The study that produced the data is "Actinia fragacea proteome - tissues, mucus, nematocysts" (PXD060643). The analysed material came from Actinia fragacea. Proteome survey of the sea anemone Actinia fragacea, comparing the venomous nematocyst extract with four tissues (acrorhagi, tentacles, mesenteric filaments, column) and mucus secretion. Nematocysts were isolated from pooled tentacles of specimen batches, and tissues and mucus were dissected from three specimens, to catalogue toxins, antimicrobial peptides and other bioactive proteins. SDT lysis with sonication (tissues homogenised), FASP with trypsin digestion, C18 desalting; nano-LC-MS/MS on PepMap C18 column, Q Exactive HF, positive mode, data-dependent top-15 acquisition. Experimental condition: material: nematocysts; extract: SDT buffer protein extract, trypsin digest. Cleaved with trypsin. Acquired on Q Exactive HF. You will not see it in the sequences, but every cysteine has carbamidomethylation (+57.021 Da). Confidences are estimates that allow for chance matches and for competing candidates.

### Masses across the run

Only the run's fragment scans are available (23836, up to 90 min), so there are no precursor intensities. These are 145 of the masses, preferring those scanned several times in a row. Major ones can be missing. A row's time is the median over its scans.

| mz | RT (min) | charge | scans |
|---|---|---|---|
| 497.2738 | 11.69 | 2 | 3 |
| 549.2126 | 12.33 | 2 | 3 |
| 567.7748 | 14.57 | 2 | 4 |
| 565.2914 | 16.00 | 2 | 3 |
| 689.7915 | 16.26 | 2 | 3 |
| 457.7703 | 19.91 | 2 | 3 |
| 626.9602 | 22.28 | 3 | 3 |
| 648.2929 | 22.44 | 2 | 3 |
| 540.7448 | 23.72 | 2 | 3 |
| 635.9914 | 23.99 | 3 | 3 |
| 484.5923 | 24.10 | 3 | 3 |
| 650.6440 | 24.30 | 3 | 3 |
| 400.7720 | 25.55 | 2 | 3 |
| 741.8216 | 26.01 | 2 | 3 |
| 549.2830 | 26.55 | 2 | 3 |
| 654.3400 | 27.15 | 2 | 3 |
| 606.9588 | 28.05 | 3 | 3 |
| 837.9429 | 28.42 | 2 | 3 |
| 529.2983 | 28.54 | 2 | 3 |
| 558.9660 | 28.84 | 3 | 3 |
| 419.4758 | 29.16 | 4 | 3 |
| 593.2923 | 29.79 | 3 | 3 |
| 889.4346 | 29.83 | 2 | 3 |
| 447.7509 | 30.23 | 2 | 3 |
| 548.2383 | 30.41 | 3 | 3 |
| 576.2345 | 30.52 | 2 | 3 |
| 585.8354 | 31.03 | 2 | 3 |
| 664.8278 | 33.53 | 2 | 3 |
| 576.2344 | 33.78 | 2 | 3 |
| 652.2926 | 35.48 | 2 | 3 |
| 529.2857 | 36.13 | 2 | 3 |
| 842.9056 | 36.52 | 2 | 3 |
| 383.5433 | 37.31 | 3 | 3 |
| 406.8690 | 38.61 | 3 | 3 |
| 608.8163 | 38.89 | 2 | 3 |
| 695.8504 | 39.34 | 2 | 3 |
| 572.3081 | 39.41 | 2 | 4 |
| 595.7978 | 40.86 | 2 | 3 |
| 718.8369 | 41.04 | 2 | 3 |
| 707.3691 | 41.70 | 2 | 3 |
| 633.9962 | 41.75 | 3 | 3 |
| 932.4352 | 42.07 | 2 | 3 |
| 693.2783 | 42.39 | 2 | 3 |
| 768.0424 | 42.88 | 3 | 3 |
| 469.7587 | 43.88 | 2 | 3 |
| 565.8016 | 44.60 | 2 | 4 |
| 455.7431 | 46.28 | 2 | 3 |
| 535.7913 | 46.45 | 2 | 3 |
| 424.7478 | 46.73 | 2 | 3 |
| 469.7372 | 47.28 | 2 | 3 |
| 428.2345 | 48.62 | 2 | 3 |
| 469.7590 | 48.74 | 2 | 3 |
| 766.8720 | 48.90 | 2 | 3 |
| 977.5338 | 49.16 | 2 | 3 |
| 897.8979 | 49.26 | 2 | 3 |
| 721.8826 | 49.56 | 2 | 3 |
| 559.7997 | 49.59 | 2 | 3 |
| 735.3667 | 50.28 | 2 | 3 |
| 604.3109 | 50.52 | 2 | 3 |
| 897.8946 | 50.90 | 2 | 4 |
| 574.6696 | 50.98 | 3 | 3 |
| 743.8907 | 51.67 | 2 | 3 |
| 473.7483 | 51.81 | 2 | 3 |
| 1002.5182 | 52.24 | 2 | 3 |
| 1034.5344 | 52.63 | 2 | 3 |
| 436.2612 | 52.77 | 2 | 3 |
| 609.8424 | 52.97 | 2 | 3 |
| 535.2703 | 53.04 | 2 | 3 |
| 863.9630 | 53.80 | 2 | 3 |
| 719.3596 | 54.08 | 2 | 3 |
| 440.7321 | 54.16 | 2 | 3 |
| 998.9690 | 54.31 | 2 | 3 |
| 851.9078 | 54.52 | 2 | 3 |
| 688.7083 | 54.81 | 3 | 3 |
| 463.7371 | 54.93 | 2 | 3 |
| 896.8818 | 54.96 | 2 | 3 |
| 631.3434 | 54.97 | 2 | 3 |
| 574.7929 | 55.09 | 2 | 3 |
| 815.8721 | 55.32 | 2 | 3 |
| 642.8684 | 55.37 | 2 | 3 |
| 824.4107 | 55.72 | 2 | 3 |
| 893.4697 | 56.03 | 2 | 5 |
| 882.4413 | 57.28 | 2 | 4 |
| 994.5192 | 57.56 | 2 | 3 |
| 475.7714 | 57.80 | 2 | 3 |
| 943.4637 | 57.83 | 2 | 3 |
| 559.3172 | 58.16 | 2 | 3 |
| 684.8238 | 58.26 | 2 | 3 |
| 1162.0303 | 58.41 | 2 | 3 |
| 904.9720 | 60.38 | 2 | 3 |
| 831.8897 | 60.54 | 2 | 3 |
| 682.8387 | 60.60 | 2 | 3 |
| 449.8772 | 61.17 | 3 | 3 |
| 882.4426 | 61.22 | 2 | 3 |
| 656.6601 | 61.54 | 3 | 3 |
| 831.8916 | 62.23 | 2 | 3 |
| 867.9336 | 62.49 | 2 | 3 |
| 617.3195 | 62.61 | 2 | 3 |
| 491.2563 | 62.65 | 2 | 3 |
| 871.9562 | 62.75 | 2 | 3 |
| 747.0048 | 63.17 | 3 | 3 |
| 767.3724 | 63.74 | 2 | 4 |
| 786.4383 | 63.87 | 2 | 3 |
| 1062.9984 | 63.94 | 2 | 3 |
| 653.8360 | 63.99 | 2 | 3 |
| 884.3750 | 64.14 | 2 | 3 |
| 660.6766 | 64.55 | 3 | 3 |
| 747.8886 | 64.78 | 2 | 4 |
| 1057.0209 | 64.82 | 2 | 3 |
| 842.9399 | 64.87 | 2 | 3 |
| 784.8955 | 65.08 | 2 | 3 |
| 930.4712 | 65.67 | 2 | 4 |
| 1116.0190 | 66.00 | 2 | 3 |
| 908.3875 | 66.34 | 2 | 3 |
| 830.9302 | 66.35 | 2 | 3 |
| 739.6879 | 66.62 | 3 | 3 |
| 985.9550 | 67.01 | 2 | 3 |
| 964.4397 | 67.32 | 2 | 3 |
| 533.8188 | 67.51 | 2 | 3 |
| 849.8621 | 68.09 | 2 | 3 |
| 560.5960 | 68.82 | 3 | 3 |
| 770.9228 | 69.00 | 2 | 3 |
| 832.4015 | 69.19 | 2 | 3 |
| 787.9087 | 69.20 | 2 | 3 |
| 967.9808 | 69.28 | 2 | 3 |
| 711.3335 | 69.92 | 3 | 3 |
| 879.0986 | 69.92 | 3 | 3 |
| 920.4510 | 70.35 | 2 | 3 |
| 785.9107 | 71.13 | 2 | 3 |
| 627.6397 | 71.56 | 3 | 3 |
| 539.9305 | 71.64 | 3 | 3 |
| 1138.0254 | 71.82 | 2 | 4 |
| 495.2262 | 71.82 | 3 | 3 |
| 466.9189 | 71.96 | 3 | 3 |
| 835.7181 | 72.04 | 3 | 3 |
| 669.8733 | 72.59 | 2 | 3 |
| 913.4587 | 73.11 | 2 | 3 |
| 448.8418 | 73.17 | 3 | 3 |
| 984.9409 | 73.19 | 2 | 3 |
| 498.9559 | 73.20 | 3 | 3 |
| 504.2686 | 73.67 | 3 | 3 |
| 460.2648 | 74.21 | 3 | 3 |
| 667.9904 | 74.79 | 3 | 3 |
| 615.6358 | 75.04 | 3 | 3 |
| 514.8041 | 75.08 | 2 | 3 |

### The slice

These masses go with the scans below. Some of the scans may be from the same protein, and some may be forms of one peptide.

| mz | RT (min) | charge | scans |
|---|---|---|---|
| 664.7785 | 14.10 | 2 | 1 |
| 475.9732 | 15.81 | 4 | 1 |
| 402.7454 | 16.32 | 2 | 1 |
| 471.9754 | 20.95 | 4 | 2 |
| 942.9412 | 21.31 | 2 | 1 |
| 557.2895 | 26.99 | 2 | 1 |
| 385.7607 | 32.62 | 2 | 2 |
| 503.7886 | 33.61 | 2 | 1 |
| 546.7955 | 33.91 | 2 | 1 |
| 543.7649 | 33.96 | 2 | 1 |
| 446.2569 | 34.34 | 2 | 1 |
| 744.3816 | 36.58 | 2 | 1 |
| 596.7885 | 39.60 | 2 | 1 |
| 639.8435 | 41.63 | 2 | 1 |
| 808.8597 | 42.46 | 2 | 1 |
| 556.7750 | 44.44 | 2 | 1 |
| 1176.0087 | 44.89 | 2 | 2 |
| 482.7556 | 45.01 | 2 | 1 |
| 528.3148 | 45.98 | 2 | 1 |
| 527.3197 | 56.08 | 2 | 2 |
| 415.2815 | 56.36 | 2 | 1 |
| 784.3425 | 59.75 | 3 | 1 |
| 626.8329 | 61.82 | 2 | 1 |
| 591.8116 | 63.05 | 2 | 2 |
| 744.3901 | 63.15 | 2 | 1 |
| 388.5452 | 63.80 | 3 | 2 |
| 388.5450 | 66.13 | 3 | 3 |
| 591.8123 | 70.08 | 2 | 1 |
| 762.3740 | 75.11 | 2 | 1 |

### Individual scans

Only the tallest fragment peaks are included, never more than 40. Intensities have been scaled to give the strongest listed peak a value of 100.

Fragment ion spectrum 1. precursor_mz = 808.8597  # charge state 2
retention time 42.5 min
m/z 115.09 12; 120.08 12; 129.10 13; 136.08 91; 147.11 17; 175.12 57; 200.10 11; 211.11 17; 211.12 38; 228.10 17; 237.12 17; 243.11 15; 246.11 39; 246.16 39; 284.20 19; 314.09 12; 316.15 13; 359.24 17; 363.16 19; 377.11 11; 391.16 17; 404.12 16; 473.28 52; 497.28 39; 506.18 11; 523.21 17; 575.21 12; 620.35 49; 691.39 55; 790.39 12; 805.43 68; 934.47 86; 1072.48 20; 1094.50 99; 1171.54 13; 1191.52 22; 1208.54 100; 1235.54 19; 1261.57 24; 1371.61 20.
Peak assignments: 175.12 y1 +R, 246.16 y2 +A, 359.24 y3 +I, 473.28 y4 +N, 620.35 y5 +F, 691.39 y6 +A, 805.43 y7 +N, 934.47 y8 +E, 1094.50 y9 +C, 1208.54 y10 +N, 1371.61 y11 +Y, 246.11 b3 +SGT, 523.21 b5 +YN, 1191.52 y10-NH3, 228.10 b3-H2O, 391.16 b4-H2O, 506.18 b5-NH3, 404.12 internal NCE, 120.08 imm(F), 136.08 imm(Y)
Call: SGTYNCENAFNIAR (prob. 99%)

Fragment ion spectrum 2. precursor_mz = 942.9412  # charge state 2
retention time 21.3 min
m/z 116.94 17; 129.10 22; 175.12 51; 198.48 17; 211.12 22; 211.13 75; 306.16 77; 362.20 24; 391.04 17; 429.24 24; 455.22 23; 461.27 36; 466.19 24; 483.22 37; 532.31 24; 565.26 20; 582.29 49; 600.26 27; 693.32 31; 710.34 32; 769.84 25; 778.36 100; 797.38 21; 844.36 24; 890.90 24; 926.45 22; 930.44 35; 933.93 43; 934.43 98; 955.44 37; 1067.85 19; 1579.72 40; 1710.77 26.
Peak assignments: 175.12 y1 +R, 306.16 y2 +M, 955.44 y7, 600.26 y9(2+) +ED, 778.36 y12(2+) +VKE, 930.44 b8, 1579.72 b13, 1710.77 b14 +M, 769.84 y12-NH3(2+), 933.93 precursor-H2O(2+), 934.43 precursor-NH3(2+)
Call: ITDVKEEDSNRYEMR (prob. 90%)

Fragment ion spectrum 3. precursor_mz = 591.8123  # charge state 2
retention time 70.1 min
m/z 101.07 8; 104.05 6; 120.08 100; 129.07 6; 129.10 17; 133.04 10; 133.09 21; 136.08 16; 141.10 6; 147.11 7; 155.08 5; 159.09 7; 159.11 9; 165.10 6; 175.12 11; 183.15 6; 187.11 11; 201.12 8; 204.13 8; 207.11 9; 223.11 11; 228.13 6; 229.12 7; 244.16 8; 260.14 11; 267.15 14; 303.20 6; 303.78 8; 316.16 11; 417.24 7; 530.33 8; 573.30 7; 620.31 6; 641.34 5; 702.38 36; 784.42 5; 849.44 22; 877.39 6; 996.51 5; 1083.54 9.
Peak assignments: 147.11 y1 +K, 204.13 y2 +G, 303.20 y3 +V, 417.24 y4 +N, 530.33 y5 +L, 702.38 y7 +GD, 849.44 y8 +F, 996.51 y9 +F, 1083.54 y10 +S, 187.11 b2 +VS, 129.10 y1-H2O, 316.16 b3-H2O, 159.11 a2, 201.12 internal DL-CO, 228.13 internal LN, 229.12 internal DL, 120.08 imm(F)
Call: VSFFGDLNVGK (prob. 99%)

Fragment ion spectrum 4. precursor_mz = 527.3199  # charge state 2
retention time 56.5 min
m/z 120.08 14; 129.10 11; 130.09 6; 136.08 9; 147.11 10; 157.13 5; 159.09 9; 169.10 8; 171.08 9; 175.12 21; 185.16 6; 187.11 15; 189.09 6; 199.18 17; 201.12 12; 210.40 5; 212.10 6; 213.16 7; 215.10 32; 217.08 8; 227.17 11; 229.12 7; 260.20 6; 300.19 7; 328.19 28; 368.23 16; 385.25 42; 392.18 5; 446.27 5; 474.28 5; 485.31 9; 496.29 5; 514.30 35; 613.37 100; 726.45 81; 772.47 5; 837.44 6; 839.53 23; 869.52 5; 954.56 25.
Peak assignments: 175.12 y1 +R, 385.25 y3 +PL, 514.30 y4 +E, 613.37 y5 +V, 726.45 y6 +L, 839.53 y7 +I, 954.56 y8 +D, 215.10 b2 +VD, 328.19 b3 +I, 368.23 y3-NH3, 496.29 y4-H2O, 187.11 a2, 300.19 a3, 185.16 internal LV-CO, 199.18 internal IL-CO, 201.12 internal DI-CO, 213.16 internal LV, 227.17 internal IL, 229.12 internal DI
Call: VDILVEPLR (prob. 99%)

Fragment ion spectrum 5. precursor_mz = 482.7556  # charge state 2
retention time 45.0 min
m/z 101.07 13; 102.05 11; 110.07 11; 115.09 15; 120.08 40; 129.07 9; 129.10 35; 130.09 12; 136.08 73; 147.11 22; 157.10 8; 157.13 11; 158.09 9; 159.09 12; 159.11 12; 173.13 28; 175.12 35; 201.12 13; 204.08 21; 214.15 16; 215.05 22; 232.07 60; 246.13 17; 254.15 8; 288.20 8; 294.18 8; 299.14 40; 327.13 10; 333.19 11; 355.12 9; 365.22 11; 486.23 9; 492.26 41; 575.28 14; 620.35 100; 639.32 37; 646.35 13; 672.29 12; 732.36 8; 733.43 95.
Peak assignments: 175.12 y1 +R, 288.20 y2 +L, 620.35 y5 +GQF, 733.43 y6 +I, 232.07 b2 +AC, 158.09 y1-NH3, 204.08 a2, 101.07 imm(Q), 120.08 imm(F)
Call: ACIGQFLR (prob. 98%)

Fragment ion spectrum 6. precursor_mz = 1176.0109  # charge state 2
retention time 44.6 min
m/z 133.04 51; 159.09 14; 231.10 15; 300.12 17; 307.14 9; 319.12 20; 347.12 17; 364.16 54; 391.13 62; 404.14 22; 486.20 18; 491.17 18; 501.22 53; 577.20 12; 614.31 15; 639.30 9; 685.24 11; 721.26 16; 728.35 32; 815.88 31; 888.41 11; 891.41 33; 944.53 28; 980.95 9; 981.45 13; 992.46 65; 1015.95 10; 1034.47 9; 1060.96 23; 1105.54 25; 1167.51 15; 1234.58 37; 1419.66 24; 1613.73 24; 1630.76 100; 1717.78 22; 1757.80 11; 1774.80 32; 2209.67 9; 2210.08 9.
Peak assignments: 307.14 y2 +CK, 364.16 y3 +G, 501.22 y4 +H, 614.31 y5 +L, 728.35 y6 +N, 891.41 y7 +Y, 992.46 y8 +T, 1105.54 y9 +I, 1234.58 y10 +E, 1419.66 y12 +GQ, 1630.76 y14 +PN, 815.88 y14(2+), 1717.78 y15 +S, 1774.80 y16 +G, 980.95 y17(2+) +W, 1060.96 y18(2+) +C, 231.10 b2 +TE, 391.13 b3 +C, 577.20 b4 +W, 721.26 b6 +GS, 1613.73 y14-NH3, 1757.80 y16-NH3, 1167.51 precursor-NH3(2+), 319.12 internal CW-CO, 347.12 internal CW, 404.14 internal CWG, 491.17 internal CWGS, 133.04 imm(C(cam)), 159.09 imm(W), 981.45 y17(2+)+i
Call: TECWGSPNGQEITYNLHGCK (prob. 99%)

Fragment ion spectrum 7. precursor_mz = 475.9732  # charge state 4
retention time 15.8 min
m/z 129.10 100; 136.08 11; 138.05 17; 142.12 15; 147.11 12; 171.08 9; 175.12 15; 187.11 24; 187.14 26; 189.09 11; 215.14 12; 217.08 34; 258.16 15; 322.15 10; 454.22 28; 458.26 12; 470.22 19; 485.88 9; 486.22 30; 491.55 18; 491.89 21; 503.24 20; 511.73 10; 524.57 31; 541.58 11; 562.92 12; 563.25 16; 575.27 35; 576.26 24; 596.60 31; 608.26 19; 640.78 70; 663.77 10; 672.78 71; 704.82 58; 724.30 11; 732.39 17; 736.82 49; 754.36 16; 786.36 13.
Compared with scan 2, the neutral mass is about 16.00 Da heavier. The peaks in common include that scan's y1. Shifted by that mass, divided by the ion's charge: scan 2's y2 to 322.15, y9(2+) to 608.26, y12(2+) to 786.36.
Peak assignments: 175.12 y1 +R, 322.15 y2 +M[+15.9949], 486.22 y7(2+), 608.26 y9(2+) +ED, 672.78 y10(2+) +E, 736.82 y11(2+) +K, 491.55 y11(3+), 786.36 y12(2+) +V, 524.57 y12(3+), 562.92 y13(3+) +D, 596.60 y14(3+) +T, 215.14 b2 +IT, 576.26 b14(3+), 258.16 y2-CH4SO, 454.22 y7-CH4SO(2+), 640.78 y10-CH4SO(2+), 663.77 y10-H2O(2+), 704.82 y11-CH4SO(2+), 754.36 y12-CH4SO(2+), 187.14 a2, 136.08 imm(Y), 491.89 y11(3+)+i, 563.25 y13(3+)+i
Call: ITDVKEEDSNRYEM[+15.9949]R (prob. 99%)

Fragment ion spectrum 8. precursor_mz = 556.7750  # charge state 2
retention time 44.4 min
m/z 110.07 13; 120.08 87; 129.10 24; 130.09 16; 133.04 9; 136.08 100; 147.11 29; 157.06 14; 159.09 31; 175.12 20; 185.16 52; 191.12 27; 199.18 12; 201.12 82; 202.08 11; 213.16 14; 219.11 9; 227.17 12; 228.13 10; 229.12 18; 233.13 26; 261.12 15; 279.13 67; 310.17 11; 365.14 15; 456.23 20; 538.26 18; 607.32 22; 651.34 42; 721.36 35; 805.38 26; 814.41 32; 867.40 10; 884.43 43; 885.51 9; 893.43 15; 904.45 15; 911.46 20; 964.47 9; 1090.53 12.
Peak assignments: 175.12 y1 +R, 607.32 y5, 721.36 y6 +N, 884.43 y7 +Y, 229.12 b2 +DI, 867.40 y7-NH3, 201.12 a2, 365.14 internal YNS, 136.08 imm(Y)
Call: DIYNSTLMR (prob. 99%)

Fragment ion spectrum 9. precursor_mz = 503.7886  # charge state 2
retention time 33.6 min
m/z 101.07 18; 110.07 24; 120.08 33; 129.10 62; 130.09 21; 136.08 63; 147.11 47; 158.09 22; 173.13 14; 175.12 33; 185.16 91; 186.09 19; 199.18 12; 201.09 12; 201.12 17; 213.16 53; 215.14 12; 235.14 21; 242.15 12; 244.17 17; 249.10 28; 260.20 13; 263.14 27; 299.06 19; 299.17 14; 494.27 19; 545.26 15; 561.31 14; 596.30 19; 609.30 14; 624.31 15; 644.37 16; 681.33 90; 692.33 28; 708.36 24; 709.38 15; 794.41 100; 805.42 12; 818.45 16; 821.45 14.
Peak assignments: 175.12 y1 +R, 624.31 y5, 681.33 y6 +G, 794.41 y7 +L, 213.16 b2 +VL, 158.09 y1-NH3, 185.16 a2, 101.07 imm(Q), 136.08 imm(Y)
Call: VLLGGYQTR (prob. 99%)

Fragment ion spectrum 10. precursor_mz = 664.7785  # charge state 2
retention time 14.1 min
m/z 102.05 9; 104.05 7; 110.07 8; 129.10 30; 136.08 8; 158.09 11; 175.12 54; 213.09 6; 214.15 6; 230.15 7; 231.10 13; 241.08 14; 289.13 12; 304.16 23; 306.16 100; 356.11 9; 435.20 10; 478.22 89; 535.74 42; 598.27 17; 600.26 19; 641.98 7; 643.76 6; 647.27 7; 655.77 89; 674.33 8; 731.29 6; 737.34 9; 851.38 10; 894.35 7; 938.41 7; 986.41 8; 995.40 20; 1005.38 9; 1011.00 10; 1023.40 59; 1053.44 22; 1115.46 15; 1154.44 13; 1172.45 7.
Relative to scan 2, this peptide measures about 556.33 Da lighter. The peaks in common include that scan's y1, y2 and y9(2+). Shifted by that mass: that scan's b13 to 1023.40 (b8 here), b14 to 1154.44 (b9 here).
Peak assignments: 175.12 y1 +R, 306.16 y2 +M, 435.20 y3 +E, 598.27 y4 +Y, 478.22 y7(2+) +SNR, 535.74 y8(2+) +D, 600.26 y9(2+) +E, 731.29 b6, 894.35 b7 +Y, 1023.40 b8 +E, 1154.44 b9 +M, 158.09 y1-NH3, 289.13 y2-NH3, 737.34 y5-NH3, 851.38 y6-NH3, 938.41 y7-NH3, 1053.44 y8-NH3, 241.08 b2-H2O, 356.11 b3-H2O, 1005.38 b8-H2O, 102.05 a1, 231.10 a2, 995.40 a8, 655.77 precursor-H2O(2+), 104.05 imm(M), 136.08 imm(Y)
Call: EEDSNRYEMR (prob. 99%)

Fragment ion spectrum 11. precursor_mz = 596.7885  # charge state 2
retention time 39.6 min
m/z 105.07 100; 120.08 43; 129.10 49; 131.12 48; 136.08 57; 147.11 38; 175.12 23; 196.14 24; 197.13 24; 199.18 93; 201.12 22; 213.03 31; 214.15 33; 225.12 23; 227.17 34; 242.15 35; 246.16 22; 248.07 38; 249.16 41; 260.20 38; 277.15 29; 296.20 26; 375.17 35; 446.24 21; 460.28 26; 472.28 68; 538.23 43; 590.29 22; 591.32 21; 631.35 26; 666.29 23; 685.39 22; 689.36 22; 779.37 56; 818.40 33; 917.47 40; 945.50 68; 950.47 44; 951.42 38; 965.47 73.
Peak assignments: 147.11 y1 +K, 460.28 y4 +ALE, 591.32 y5 +M, 951.42 y8 +DNM, 242.15 b2 +LQ, 129.10 y1-H2O, 225.12 b2-NH3, 214.15 a2
Call: LQDNMMALEK (prob. 90%)

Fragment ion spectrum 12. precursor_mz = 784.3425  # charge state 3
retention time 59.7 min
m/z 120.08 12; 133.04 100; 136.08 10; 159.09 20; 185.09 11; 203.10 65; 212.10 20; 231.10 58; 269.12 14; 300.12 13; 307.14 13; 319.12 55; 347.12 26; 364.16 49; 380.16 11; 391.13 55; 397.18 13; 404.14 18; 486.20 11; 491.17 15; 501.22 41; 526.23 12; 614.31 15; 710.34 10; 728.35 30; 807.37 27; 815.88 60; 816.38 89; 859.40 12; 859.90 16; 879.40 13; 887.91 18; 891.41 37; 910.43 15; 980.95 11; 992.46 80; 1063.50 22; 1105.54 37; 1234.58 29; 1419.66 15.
The same neutral mass as scan 6, at another charge, but 15 min later. The peaks in common include that scan's y6, y7, y8, y9, y10, y12, y14(2+) and y17(2+).
Peak assignments: 307.14 y2 +CK, 364.16 y3 +G, 501.22 y4 +H, 614.31 y5 +L, 728.35 y6 +N, 891.41 y7 +Y, 992.46 y8 +T, 1105.54 y9 +I, 1234.58 y10 +E, 1419.66 y12 +GQ, 710.34 y12(2+), 815.88 y14(2+) +PN, 859.40 y15(2+) +S, 887.91 y16(2+) +G, 980.95 y17(2+) +W, 231.10 b2 +TE, 391.13 b3 +C, 807.37 y14-NH3(2+), 879.40 y16-NH3(2+), 203.10 a2, 185.09 internal SP, 212.10 internal PN, 269.12 internal PNG, 319.12 internal CW-CO, 347.12 internal CW, 397.18 internal PNGQ, 404.14 internal CWG, 491.17 internal CWGS, 526.23 internal PNGQE, 133.04 imm(C(cam)), 136.08 imm(Y), 159.09 imm(W), 816.38 y14(2+)+i, 859.90 y15(2+)+i
Call: TECWGSPNGQEITYNLHGCK (prob. 99%)

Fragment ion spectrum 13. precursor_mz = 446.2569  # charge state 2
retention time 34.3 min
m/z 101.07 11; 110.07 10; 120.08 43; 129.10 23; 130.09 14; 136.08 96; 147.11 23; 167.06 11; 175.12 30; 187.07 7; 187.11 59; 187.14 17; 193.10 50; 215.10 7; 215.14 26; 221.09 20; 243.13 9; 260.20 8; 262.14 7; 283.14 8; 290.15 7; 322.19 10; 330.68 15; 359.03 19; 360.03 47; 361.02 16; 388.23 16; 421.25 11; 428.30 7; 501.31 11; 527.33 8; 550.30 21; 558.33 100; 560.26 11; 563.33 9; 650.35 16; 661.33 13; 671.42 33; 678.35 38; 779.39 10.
Peak assignments: 175.12 y1 +R, 388.23 y3 +VN, 501.31 y4 +I, 558.33 y5 +G, 671.42 y6 +I, 221.09 b2 +GY, 193.10 a2, 136.08 imm(Y)
Call: GYIGIVNR (prob. 99%)

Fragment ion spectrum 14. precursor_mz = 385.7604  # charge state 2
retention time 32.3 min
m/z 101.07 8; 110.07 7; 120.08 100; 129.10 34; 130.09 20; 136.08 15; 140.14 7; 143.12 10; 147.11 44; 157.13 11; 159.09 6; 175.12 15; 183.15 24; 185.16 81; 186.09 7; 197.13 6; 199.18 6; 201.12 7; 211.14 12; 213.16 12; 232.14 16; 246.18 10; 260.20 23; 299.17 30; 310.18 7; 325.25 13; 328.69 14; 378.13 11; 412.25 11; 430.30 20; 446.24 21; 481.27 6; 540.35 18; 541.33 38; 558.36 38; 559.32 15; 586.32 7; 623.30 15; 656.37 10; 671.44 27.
Peak assignments: 147.11 y1 +K, 260.20 y2 +I, 430.30 y4 +GI, 558.36 y5 +Q, 671.44 y6 +I, 213.16 b2 +VI, 129.10 y1-H2O, 130.09 y1-NH3, 541.33 y5-NH3, 185.16 a2, 299.17 internal IQG, 412.25 internal IQGI, 101.07 imm(Q)
Call: VIQGIIK (prob. 98%)

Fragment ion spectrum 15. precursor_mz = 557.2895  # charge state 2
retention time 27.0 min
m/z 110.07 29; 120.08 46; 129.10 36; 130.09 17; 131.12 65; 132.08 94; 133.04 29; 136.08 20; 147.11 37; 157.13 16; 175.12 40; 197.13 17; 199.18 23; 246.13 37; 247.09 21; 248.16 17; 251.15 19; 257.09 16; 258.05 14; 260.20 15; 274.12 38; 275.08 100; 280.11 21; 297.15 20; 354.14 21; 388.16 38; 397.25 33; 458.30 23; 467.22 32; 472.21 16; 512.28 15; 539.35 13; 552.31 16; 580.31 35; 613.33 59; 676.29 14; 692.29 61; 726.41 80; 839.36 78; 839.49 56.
Peak assignments: 147.11 y1 +K, 260.20 y2 +I, 397.25 y3 +H, 512.28 y4 +D, 613.33 y5 +T, 726.41 y6 +I, 839.49 y7 +L, 275.08 b2 +NC, 388.16 b3 +L, 129.10 y1-H2O, 130.09 y1-NH3, 258.05 b2-NH3, 247.09 a2, 354.14 internal TDH, 467.22 internal ITDH, 110.07 imm(H), 133.04 imm(C(cam))
Call: NCLITDHIK (prob. 99%)

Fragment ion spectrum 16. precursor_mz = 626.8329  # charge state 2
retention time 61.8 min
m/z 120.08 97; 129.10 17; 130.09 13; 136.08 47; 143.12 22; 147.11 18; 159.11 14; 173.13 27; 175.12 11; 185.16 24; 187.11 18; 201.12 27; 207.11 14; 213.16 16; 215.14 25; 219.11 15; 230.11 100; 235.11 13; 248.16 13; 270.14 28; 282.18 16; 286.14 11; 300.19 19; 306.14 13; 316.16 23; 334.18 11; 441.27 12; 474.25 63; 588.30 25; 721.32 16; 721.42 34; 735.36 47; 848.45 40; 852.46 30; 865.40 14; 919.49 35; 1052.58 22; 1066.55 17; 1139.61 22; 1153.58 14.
Peak assignments: 147.11 y1 +K, 248.16 y2 +T, 474.25 y4 +PE, 588.30 y5 +N, 735.36 y6 +F, 848.45 y7 +L, 919.49 y8 +A, 1066.55 y9 +F, 1153.58 y10 +S, 187.11 b2 +VS, 334.18 b3 +F, 129.10 y1-H2O, 130.09 y1-NH3, 286.14 y5-NH3(2+), 316.16 b3-H2O, 159.11 a2, 207.11 internal SF-CO, 219.11 internal FA, 235.11 internal SF, 306.14 internal SFA, 120.08 imm(F)
Call: VSFALFNPETK (prob. 99%)

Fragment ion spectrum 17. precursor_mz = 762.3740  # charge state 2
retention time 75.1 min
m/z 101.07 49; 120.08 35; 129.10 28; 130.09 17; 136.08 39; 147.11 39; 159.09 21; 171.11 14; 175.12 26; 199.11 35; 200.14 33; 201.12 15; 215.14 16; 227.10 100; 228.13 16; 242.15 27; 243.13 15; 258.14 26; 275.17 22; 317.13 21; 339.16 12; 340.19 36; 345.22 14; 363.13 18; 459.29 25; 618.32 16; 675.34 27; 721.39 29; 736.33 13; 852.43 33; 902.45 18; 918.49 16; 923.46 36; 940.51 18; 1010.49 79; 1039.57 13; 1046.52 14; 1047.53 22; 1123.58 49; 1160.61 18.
Peak assignments: 147.11 y1 +K, 275.17 y2 +Q, 459.29 y4 +AI, 721.39 y6 +FD, 852.43 y7 +M, 923.46 y8 +A, 1010.49 y9 +S, 1123.58 y10 +L, 675.34 y12(2+) +PE, 129.10 y1-H2O, 130.09 y1-NH3, 258.14 y2-NH3, 340.19 internal PEL, 101.07 imm(Q), 120.08 imm(F)
Call: SSPELSAMFDAIQK (prob. 99%)

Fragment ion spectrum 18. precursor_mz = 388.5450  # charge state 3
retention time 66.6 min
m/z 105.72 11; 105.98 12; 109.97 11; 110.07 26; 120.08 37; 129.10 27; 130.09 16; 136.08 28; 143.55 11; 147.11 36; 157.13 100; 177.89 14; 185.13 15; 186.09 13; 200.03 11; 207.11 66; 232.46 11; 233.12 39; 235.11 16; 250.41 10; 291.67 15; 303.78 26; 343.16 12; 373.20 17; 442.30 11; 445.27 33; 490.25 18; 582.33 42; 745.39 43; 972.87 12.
Peak assignments: 147.11 y1 +K, 445.27 y4 +GQI, 582.33 y5 +H, 291.67 y5(2+), 745.39 y6 +Y, 373.20 y6(2+), 490.25 y8(2+) +SF, 185.13 b2 +AL, 129.10 y1-H2O, 130.09 y1-NH3, 157.13 a2, 186.09 internal GQ, 207.11 internal SF-CO, 235.11 internal SF, 110.07 imm(H), 120.08 imm(F), 136.08 imm(Y)
Call: ALSFYHGQIK (prob. 99%)

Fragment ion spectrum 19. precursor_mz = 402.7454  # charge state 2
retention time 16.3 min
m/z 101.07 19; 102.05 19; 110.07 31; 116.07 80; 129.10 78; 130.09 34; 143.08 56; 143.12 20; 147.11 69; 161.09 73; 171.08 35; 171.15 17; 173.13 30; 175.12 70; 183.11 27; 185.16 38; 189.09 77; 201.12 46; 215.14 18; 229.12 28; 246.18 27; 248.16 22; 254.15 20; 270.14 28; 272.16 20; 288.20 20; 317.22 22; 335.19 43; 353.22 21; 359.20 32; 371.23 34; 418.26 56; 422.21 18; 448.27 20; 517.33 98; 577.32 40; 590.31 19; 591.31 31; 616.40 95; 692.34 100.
Peak assignments: 147.11 y1 +K, 246.18 y2 +V, 317.22 y3 +A, 418.26 y4 +T, 517.33 y5 +V, 616.40 y6 +V, 189.09 b2 +ST, 129.10 y1-H2O, 130.09 y1-NH3, 201.12 y4-NH3(2+), 171.08 b2-H2O, 270.14 b3-H2O, 161.09 a2, 254.15 internal VTA-H2O, 272.16 internal VTA, 371.23 internal VVTA
Call: STVVTAVK (prob. 99%)

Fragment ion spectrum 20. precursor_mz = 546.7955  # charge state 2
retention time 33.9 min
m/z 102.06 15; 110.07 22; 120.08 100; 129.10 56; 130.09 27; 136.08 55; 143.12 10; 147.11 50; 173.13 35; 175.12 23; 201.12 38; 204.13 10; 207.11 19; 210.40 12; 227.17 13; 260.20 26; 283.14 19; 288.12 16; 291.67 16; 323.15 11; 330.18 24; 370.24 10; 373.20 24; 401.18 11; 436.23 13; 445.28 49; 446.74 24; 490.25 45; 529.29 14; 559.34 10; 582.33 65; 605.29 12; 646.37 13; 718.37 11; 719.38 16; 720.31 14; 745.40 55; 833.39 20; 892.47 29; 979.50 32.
Relative to scan 18, this peptide measures about 71.04 Da lighter. Shared peaks include that scan's y1, y4, y5, y5(2+), y6, y6(2+) and y8(2+).
Peak assignments: 147.11 y1 +K, 260.20 y2 +I, 445.28 y4 +GQ, 582.33 y5 +H, 291.67 y5(2+), 745.40 y6 +Y, 373.20 y6(2+), 892.47 y7 +F, 446.74 y7(2+), 979.50 y8 +S, 490.25 y8(2+), 201.12 b2 +LS, 833.39 b7, 129.10 y1-H2O, 130.09 y1-NH3, 370.24 y3-H2O, 330.18 b3-H2O, 173.13 a2, 323.15 internal HGQ, 436.23 internal HGQI, 110.07 imm(H), 120.08 imm(F), 136.08 imm(Y)
Call: LSFYHGQIK (prob. 99%)

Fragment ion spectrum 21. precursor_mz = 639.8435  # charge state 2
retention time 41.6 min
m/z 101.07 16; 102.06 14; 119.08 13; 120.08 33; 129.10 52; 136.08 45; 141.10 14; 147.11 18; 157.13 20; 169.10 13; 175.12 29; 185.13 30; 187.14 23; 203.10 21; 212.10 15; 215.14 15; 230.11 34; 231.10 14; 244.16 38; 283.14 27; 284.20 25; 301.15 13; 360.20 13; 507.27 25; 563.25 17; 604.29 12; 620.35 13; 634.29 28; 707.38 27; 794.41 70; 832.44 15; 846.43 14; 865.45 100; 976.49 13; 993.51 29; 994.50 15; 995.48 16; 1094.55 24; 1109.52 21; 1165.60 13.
Peak assignments: 175.12 y1 +R, 360.20 y3 +AN, 507.27 y4 +F, 620.35 y5 +L, 707.38 y6 +S, 794.41 y7 +S, 865.45 y8 +A, 993.51 y9 +Q, 1094.55 y10 +T, 1165.60 y11 +A, 185.13 b2 +IA, 976.49 y9-NH3, 157.13 a2, 212.10 internal TQ-H2O, 230.11 internal TQ, 301.15 internal ATQ, 101.07 imm(Q), 120.08 imm(F)
Call: IATQASSLFANR (prob. 99%)

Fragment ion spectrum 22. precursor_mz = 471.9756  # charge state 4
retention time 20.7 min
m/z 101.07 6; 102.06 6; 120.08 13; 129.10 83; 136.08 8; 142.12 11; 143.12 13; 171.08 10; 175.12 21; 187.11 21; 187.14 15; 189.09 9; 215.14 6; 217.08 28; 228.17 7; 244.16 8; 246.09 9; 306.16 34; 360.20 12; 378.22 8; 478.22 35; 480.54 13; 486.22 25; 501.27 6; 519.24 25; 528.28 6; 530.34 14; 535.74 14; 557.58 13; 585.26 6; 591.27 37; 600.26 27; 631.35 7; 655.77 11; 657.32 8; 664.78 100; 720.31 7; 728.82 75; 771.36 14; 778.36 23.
Same neutral mass as scan 2, in a different charge state. Shared peaks include scan 2's y1, y2, y9(2+) and y12(2+).
Peak assignments: 175.12 y1 +R, 306.16 y2 +M, 478.22 y7(2+), 535.74 y8(2+) +D, 600.26 y9(2+) +E, 664.78 y10(2+) +E, 728.82 y11(2+) +K, 486.22 y11(3+), 778.36 y12(2+) +V, 519.24 y12(3+), 557.58 y13(3+) +D, 591.27 y14(3+) +T, 215.14 b2 +IT, 655.77 y10-H2O(2+), 720.31 y11-NH3(2+), 187.14 a2, 189.09 internal TD-CO, 217.08 internal TD, 228.17 internal VK, 102.06 imm(E), 136.08 imm(Y)
Call: ITDVKEEDSNRYEMR (prob. 99%)

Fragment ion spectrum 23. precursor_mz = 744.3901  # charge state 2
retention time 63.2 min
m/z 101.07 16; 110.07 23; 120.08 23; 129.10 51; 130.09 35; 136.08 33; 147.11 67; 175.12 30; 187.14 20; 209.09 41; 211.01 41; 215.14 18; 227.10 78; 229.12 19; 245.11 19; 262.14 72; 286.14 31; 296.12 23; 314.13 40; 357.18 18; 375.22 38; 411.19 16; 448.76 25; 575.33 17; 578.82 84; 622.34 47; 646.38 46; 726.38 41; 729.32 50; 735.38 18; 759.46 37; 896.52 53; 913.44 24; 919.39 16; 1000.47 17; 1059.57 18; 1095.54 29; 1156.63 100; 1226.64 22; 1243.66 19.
Peak assignments: 147.11 y1 +K, 262.14 y2 +D, 375.22 y3 +L, 575.33 y5 +SL, 646.38 y6 +A, 759.46 y7 +I, 896.52 y8 +H, 448.76 y8(2+), 1059.57 y9 +Y, 1156.63 y10 +P, 578.82 y10(2+), 1243.66 y11 +S, 622.34 y11(2+), 245.11 b2 +[+42.0106]-TT, 729.32 b6, 913.44 b8 +IA, 1000.47 b9 +S, 1226.64 b11 +LL, 129.10 y1-H2O, 130.09 y1-NH3, 227.10 b2-H2O, 314.13 b3-H2O, 411.19 b4-H2O, 1095.54 b10-H2O, 735.38 precursor-H2O(2+), 229.12 internal LD, 286.14 internal TSP, 110.07 imm(H), 136.08 imm(Y)
Call: [+42.0106]-TTSPYHIASLLDK (prob. 99%)

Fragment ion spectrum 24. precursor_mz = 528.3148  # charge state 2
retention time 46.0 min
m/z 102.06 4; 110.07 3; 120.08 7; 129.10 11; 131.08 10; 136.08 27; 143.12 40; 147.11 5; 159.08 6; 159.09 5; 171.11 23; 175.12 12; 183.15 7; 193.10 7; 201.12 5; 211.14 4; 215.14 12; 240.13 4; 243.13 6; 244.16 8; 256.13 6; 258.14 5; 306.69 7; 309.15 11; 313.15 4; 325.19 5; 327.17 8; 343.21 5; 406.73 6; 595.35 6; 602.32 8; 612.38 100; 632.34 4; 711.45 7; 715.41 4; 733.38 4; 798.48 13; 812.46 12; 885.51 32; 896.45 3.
Peak assignments: 175.12 y1 +R, 612.38 y5, 306.69 y5(2+), 711.45 y6 +V, 798.48 y7 +S, 885.51 y8 +S, 171.11 b2 +GI, 258.14 b3 +S, 595.35 y5-NH3, 240.13 b3-H2O, 327.17 b4-H2O, 143.12 a2, 183.15 internal PI-CO, 201.12 internal IS, 211.14 internal PI, 325.19 internal PIN
Call: GISSVPINLR (prob. 99%)

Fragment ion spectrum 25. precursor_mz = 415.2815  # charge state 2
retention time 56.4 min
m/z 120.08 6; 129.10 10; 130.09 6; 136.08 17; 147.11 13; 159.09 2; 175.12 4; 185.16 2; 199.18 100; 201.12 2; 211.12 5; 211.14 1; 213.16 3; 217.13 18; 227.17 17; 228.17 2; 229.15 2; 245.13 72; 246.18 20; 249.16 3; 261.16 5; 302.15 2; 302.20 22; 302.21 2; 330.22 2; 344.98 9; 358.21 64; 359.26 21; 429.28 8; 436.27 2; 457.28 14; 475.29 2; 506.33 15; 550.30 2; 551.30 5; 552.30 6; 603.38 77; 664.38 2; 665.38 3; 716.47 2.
Peak assignments: 147.11 y1 +K, 246.18 y2 +V, 359.26 y3 +I, 506.33 y4 +F, 603.38 y5 +P, 302.20 y5(2+), 716.47 y6 +I, 227.17 b2 +II, 129.10 y1-H2O, 130.09 y1-NH3, 228.17 y2-H2O, 229.15 y2-NH3, 199.18 a2, 185.16 internal IV-CO, 211.14 internal IP, 213.16 internal IV, 217.13 internal PF-CO, 245.13 internal PF, 261.16 internal FI, 358.21 internal IPF, 457.28 internal PFIV, 120.08 imm(F)
Call: IIPFIVK (prob. 99%)

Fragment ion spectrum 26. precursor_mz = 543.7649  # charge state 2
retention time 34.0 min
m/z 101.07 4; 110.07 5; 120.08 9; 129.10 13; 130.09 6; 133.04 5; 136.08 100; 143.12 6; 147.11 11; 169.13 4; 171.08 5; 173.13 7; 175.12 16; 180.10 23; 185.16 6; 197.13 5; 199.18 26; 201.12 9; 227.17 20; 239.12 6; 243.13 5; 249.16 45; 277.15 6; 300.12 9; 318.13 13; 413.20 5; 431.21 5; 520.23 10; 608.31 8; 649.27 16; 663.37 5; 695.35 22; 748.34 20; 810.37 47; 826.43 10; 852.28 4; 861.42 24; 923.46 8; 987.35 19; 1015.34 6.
Peak assignments: 175.12 y1 +R, 608.31 y6, 695.35 y7 +S, 810.37 y8 +D, 923.46 y9 +L, 277.15 b2 +YL, 249.16 a2, 120.08 imm(F), 136.08 imm(Y)
Call: YLDSGSAFAR (prob. 99%)
Likely interfering peptide: LIIVEGCQR [z=2] - 227.17 b2, 520.23 y4, 649.27 y5, 748.34 y6, 861.42 y7

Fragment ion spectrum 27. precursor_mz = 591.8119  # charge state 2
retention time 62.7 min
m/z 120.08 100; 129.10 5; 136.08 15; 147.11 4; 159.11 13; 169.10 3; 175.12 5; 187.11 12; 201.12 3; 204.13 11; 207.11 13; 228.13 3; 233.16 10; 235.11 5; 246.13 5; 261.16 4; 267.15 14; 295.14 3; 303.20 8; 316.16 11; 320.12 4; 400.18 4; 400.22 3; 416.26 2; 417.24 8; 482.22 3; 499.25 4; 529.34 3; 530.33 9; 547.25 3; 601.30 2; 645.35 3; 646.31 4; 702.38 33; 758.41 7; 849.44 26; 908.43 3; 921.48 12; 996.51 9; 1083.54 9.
Same precursor as scan 3, but 7 min earlier. Recurring here: that scan's y2, y3, y4, y5, y7, y8, y9 and y10.
Peak assignments: 147.11 y1 +K, 204.13 y2 +G, 303.20 y3 +V, 417.24 y4 +N, 530.33 y5 +L, 645.35 y6 +D, 702.38 y7 +G, 849.44 y8 +F, 996.51 y9 +F, 1083.54 y10 +S, 187.11 b2 +VS, 129.10 y1-H2O, 400.22 y4-NH3, 169.10 b2-H2O, 316.16 b3-H2O, 159.11 a2, 207.11 internal SF-CO, 228.13 internal LN, 235.11 internal SF, 267.15 internal FF-CO, 295.14 internal FF, 320.12 internal FGD, 400.18 internal GDLN, 120.08 imm(F)
Call: VSFFGDLNVGK (prob. 99%)

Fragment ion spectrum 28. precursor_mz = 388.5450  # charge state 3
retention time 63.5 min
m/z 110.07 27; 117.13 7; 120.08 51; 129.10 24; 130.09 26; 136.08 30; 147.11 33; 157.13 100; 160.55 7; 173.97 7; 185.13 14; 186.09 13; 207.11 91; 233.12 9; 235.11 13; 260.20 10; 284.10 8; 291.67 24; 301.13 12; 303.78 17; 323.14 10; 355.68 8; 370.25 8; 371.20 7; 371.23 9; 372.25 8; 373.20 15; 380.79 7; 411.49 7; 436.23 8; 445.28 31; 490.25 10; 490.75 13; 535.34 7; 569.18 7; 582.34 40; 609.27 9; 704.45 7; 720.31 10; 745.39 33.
The same precursor as scan 18, but 3 min earlier. Recurring here: that scan's b2, y1, y4, y5, y5(2+), y6, y6(2+) and y8(2+).
Peak assignments: 147.11 y1 +K, 260.20 y2 +I, 445.28 y4 +GQ, 582.34 y5 +H, 291.67 y5(2+), 745.39 y6 +Y, 373.20 y6(2+), 490.25 y8(2+) +SF, 185.13 b2 +AL, 129.10 y1-H2O, 130.09 y1-NH3, 370.25 y3-H2O, 371.23 y3-NH3, 157.13 a2, 186.09 internal GQ, 207.11 internal SF-CO, 235.11 internal SF, 301.13 internal YH, 323.14 internal HGQ, 436.23 internal HGQI, 110.07 imm(H), 120.08 imm(F), 136.08 imm(Y)
Call: ALSFYHGQIK (prob. 99%)

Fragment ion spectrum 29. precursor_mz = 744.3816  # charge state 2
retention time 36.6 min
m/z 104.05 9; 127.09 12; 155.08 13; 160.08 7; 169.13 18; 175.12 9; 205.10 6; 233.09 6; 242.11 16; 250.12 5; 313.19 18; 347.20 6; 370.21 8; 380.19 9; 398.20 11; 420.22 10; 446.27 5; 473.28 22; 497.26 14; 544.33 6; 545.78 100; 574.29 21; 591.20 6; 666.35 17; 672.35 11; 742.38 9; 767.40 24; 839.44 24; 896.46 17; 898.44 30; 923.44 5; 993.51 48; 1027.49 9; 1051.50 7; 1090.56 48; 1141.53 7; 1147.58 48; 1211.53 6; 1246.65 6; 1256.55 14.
Peak assignments: -
Call: no peptide assigned

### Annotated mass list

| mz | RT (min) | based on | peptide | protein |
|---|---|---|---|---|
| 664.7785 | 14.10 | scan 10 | EEDSNRYEMR | Uncharacterized protein LOC116286621 (A0A6P8GZW3) |
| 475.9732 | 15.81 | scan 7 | ITDVKEEDSNRYEM[+15.9949]R | Uncharacterized protein LOC116286621 (A0A6P8GZW3) |
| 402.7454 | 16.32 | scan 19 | STVVTAVK | Cullin-associated NEDD8-dissociated protein 1-like isoform X1 (A0A6P8I7D8) |
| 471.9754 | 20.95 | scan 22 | ITDVKEEDSNRYEMR | Uncharacterized protein LOC116286621 (A0A6P8GZW3) |
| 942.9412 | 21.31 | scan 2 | ITDVKEEDSNRYEMR | Uncharacterized protein LOC116286621 (A0A6P8GZW3) |
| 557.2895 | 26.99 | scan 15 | NCLITDHIK | RNA helicase (A0A6P8HNP3) |
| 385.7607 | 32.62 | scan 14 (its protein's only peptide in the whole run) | VIQGIIK | Uncharacterized protein LOC116286366 isoform X1 (A0A6P8H8E1) (rests on one peptide) |
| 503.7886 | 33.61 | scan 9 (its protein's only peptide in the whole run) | VLLGGYQTR | Cell division cycle 5-related protein (A0A6P8H7D8) (rests on one peptide) |
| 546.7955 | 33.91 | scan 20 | LSFYHGQIK | Uncharacterized protein LOC116286621 (A0A6P8GZW3) |
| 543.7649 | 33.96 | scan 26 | YLDSGSAFAR | Cullin-associated NEDD8-dissociated protein 1-like isoform X1 (A0A6P8I7D8) |
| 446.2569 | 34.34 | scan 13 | GYIGIVNR | dynamin GTPase (A0A6P8I518) |
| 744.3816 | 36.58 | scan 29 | unlabelled | - |
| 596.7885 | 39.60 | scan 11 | LQDNMMALEK | dynamin GTPase (A0A6P8I518) |
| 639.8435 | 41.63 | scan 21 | IATQASSLFANR | Dystrophin-like (A0A6P8HTY3) |
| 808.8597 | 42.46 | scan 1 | SGTYNCENAFNIAR | Dystrophin-like (A0A6P8HTY3) |
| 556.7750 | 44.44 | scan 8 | DIYNSTLMR | Cullin-associated NEDD8-dissociated protein 1-like isoform X1 (A0A6P8I7D8) |
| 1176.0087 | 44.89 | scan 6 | TECWGSPNGQEITYNLHGCK | Uncharacterized protein LOC116286621 (A0A6P8GZW3) |
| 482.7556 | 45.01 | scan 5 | ACIGQFLR | Cullin-associated NEDD8-dissociated protein 1-like isoform X1 (A0A6P8I7D8) |
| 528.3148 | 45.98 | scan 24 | GISSVPINLR | dynamin GTPase (A0A6P8I518) |
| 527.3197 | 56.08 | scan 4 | VDILVEPLR | Cullin-associated NEDD8-dissociated protein 1-like isoform X1 (A0A6P8I7D8) |
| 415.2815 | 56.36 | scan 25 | IIPFIVK | Cullin-associated NEDD8-dissociated protein 1-like isoform X1 (A0A6P8I7D8) |
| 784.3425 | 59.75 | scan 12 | TECWGSPNGQEITYNLHGCK | Uncharacterized protein LOC116286621 (A0A6P8GZW3) |
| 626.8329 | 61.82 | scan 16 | VSFALFNPETK | dynamin GTPase (A0A6P8I518) |
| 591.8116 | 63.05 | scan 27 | VSFFGDLNVGK | Uncharacterized protein LOC116286621 (A0A6P8GZW3) |
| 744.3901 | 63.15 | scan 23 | [+42.0106]-TTSPYHIASLLDK | Cullin-associated NEDD8-dissociated protein 1-like isoform X1 (A0A6P8I7D8) |
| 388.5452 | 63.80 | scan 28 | ALSFYHGQIK | Uncharacterized protein LOC116286621 (A0A6P8GZW3) |
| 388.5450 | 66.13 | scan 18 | ALSFYHGQIK | Uncharacterized protein LOC116286621 (A0A6P8GZW3) |
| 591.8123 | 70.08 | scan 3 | VSFFGDLNVGK | Uncharacterized protein LOC116286621 (A0A6P8GZW3) |
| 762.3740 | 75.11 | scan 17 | SSPELSAMFDAIQK | Cullin-associated NEDD8-dissociated protein 1-like isoform X1 (A0A6P8I7D8) |

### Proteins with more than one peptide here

- Scans 1 and 21: 2 peptides of Dystrophin-like (LOC116295253, A0A6P8HTY3, Actinia tenebrosa). These scans cover residues 200-213 and 2628-2639 of its 3862 residues.
- Scans 2, 3, 6, 7, 10, 12, 18, 20, 22, 27 and 28: 6 peptides of Uncharacterized protein LOC116286621 (LOC116286621, A0A6P8GZW3, Actinia tenebrosa). These scans cover residues 95-105, 110-124, 160-169 and 202-221 of its 279 residues.
- Scans 4, 5, 8, 17, 19, 23, 25 and 26: 8 peptides of Cullin-associated NEDD8-dissociated protein 1-like isoform X1 (LOC116298808, A0A6P8I7D8, Actinia tenebrosa). These scans cover residues 2-14, 254-260, 564-572, 976-993, 1009-1016, 1145-1153 and 1207-1220 of its 1231 residues.
- Scans 11, 13, 16 and 24: 4 peptides of dynamin GTPase (LOC116296181, A0A6P8I518, Actinia tenebrosa). These scans cover residues 114-123, 230-237, 300-309 and 584-594 of its 824 residues.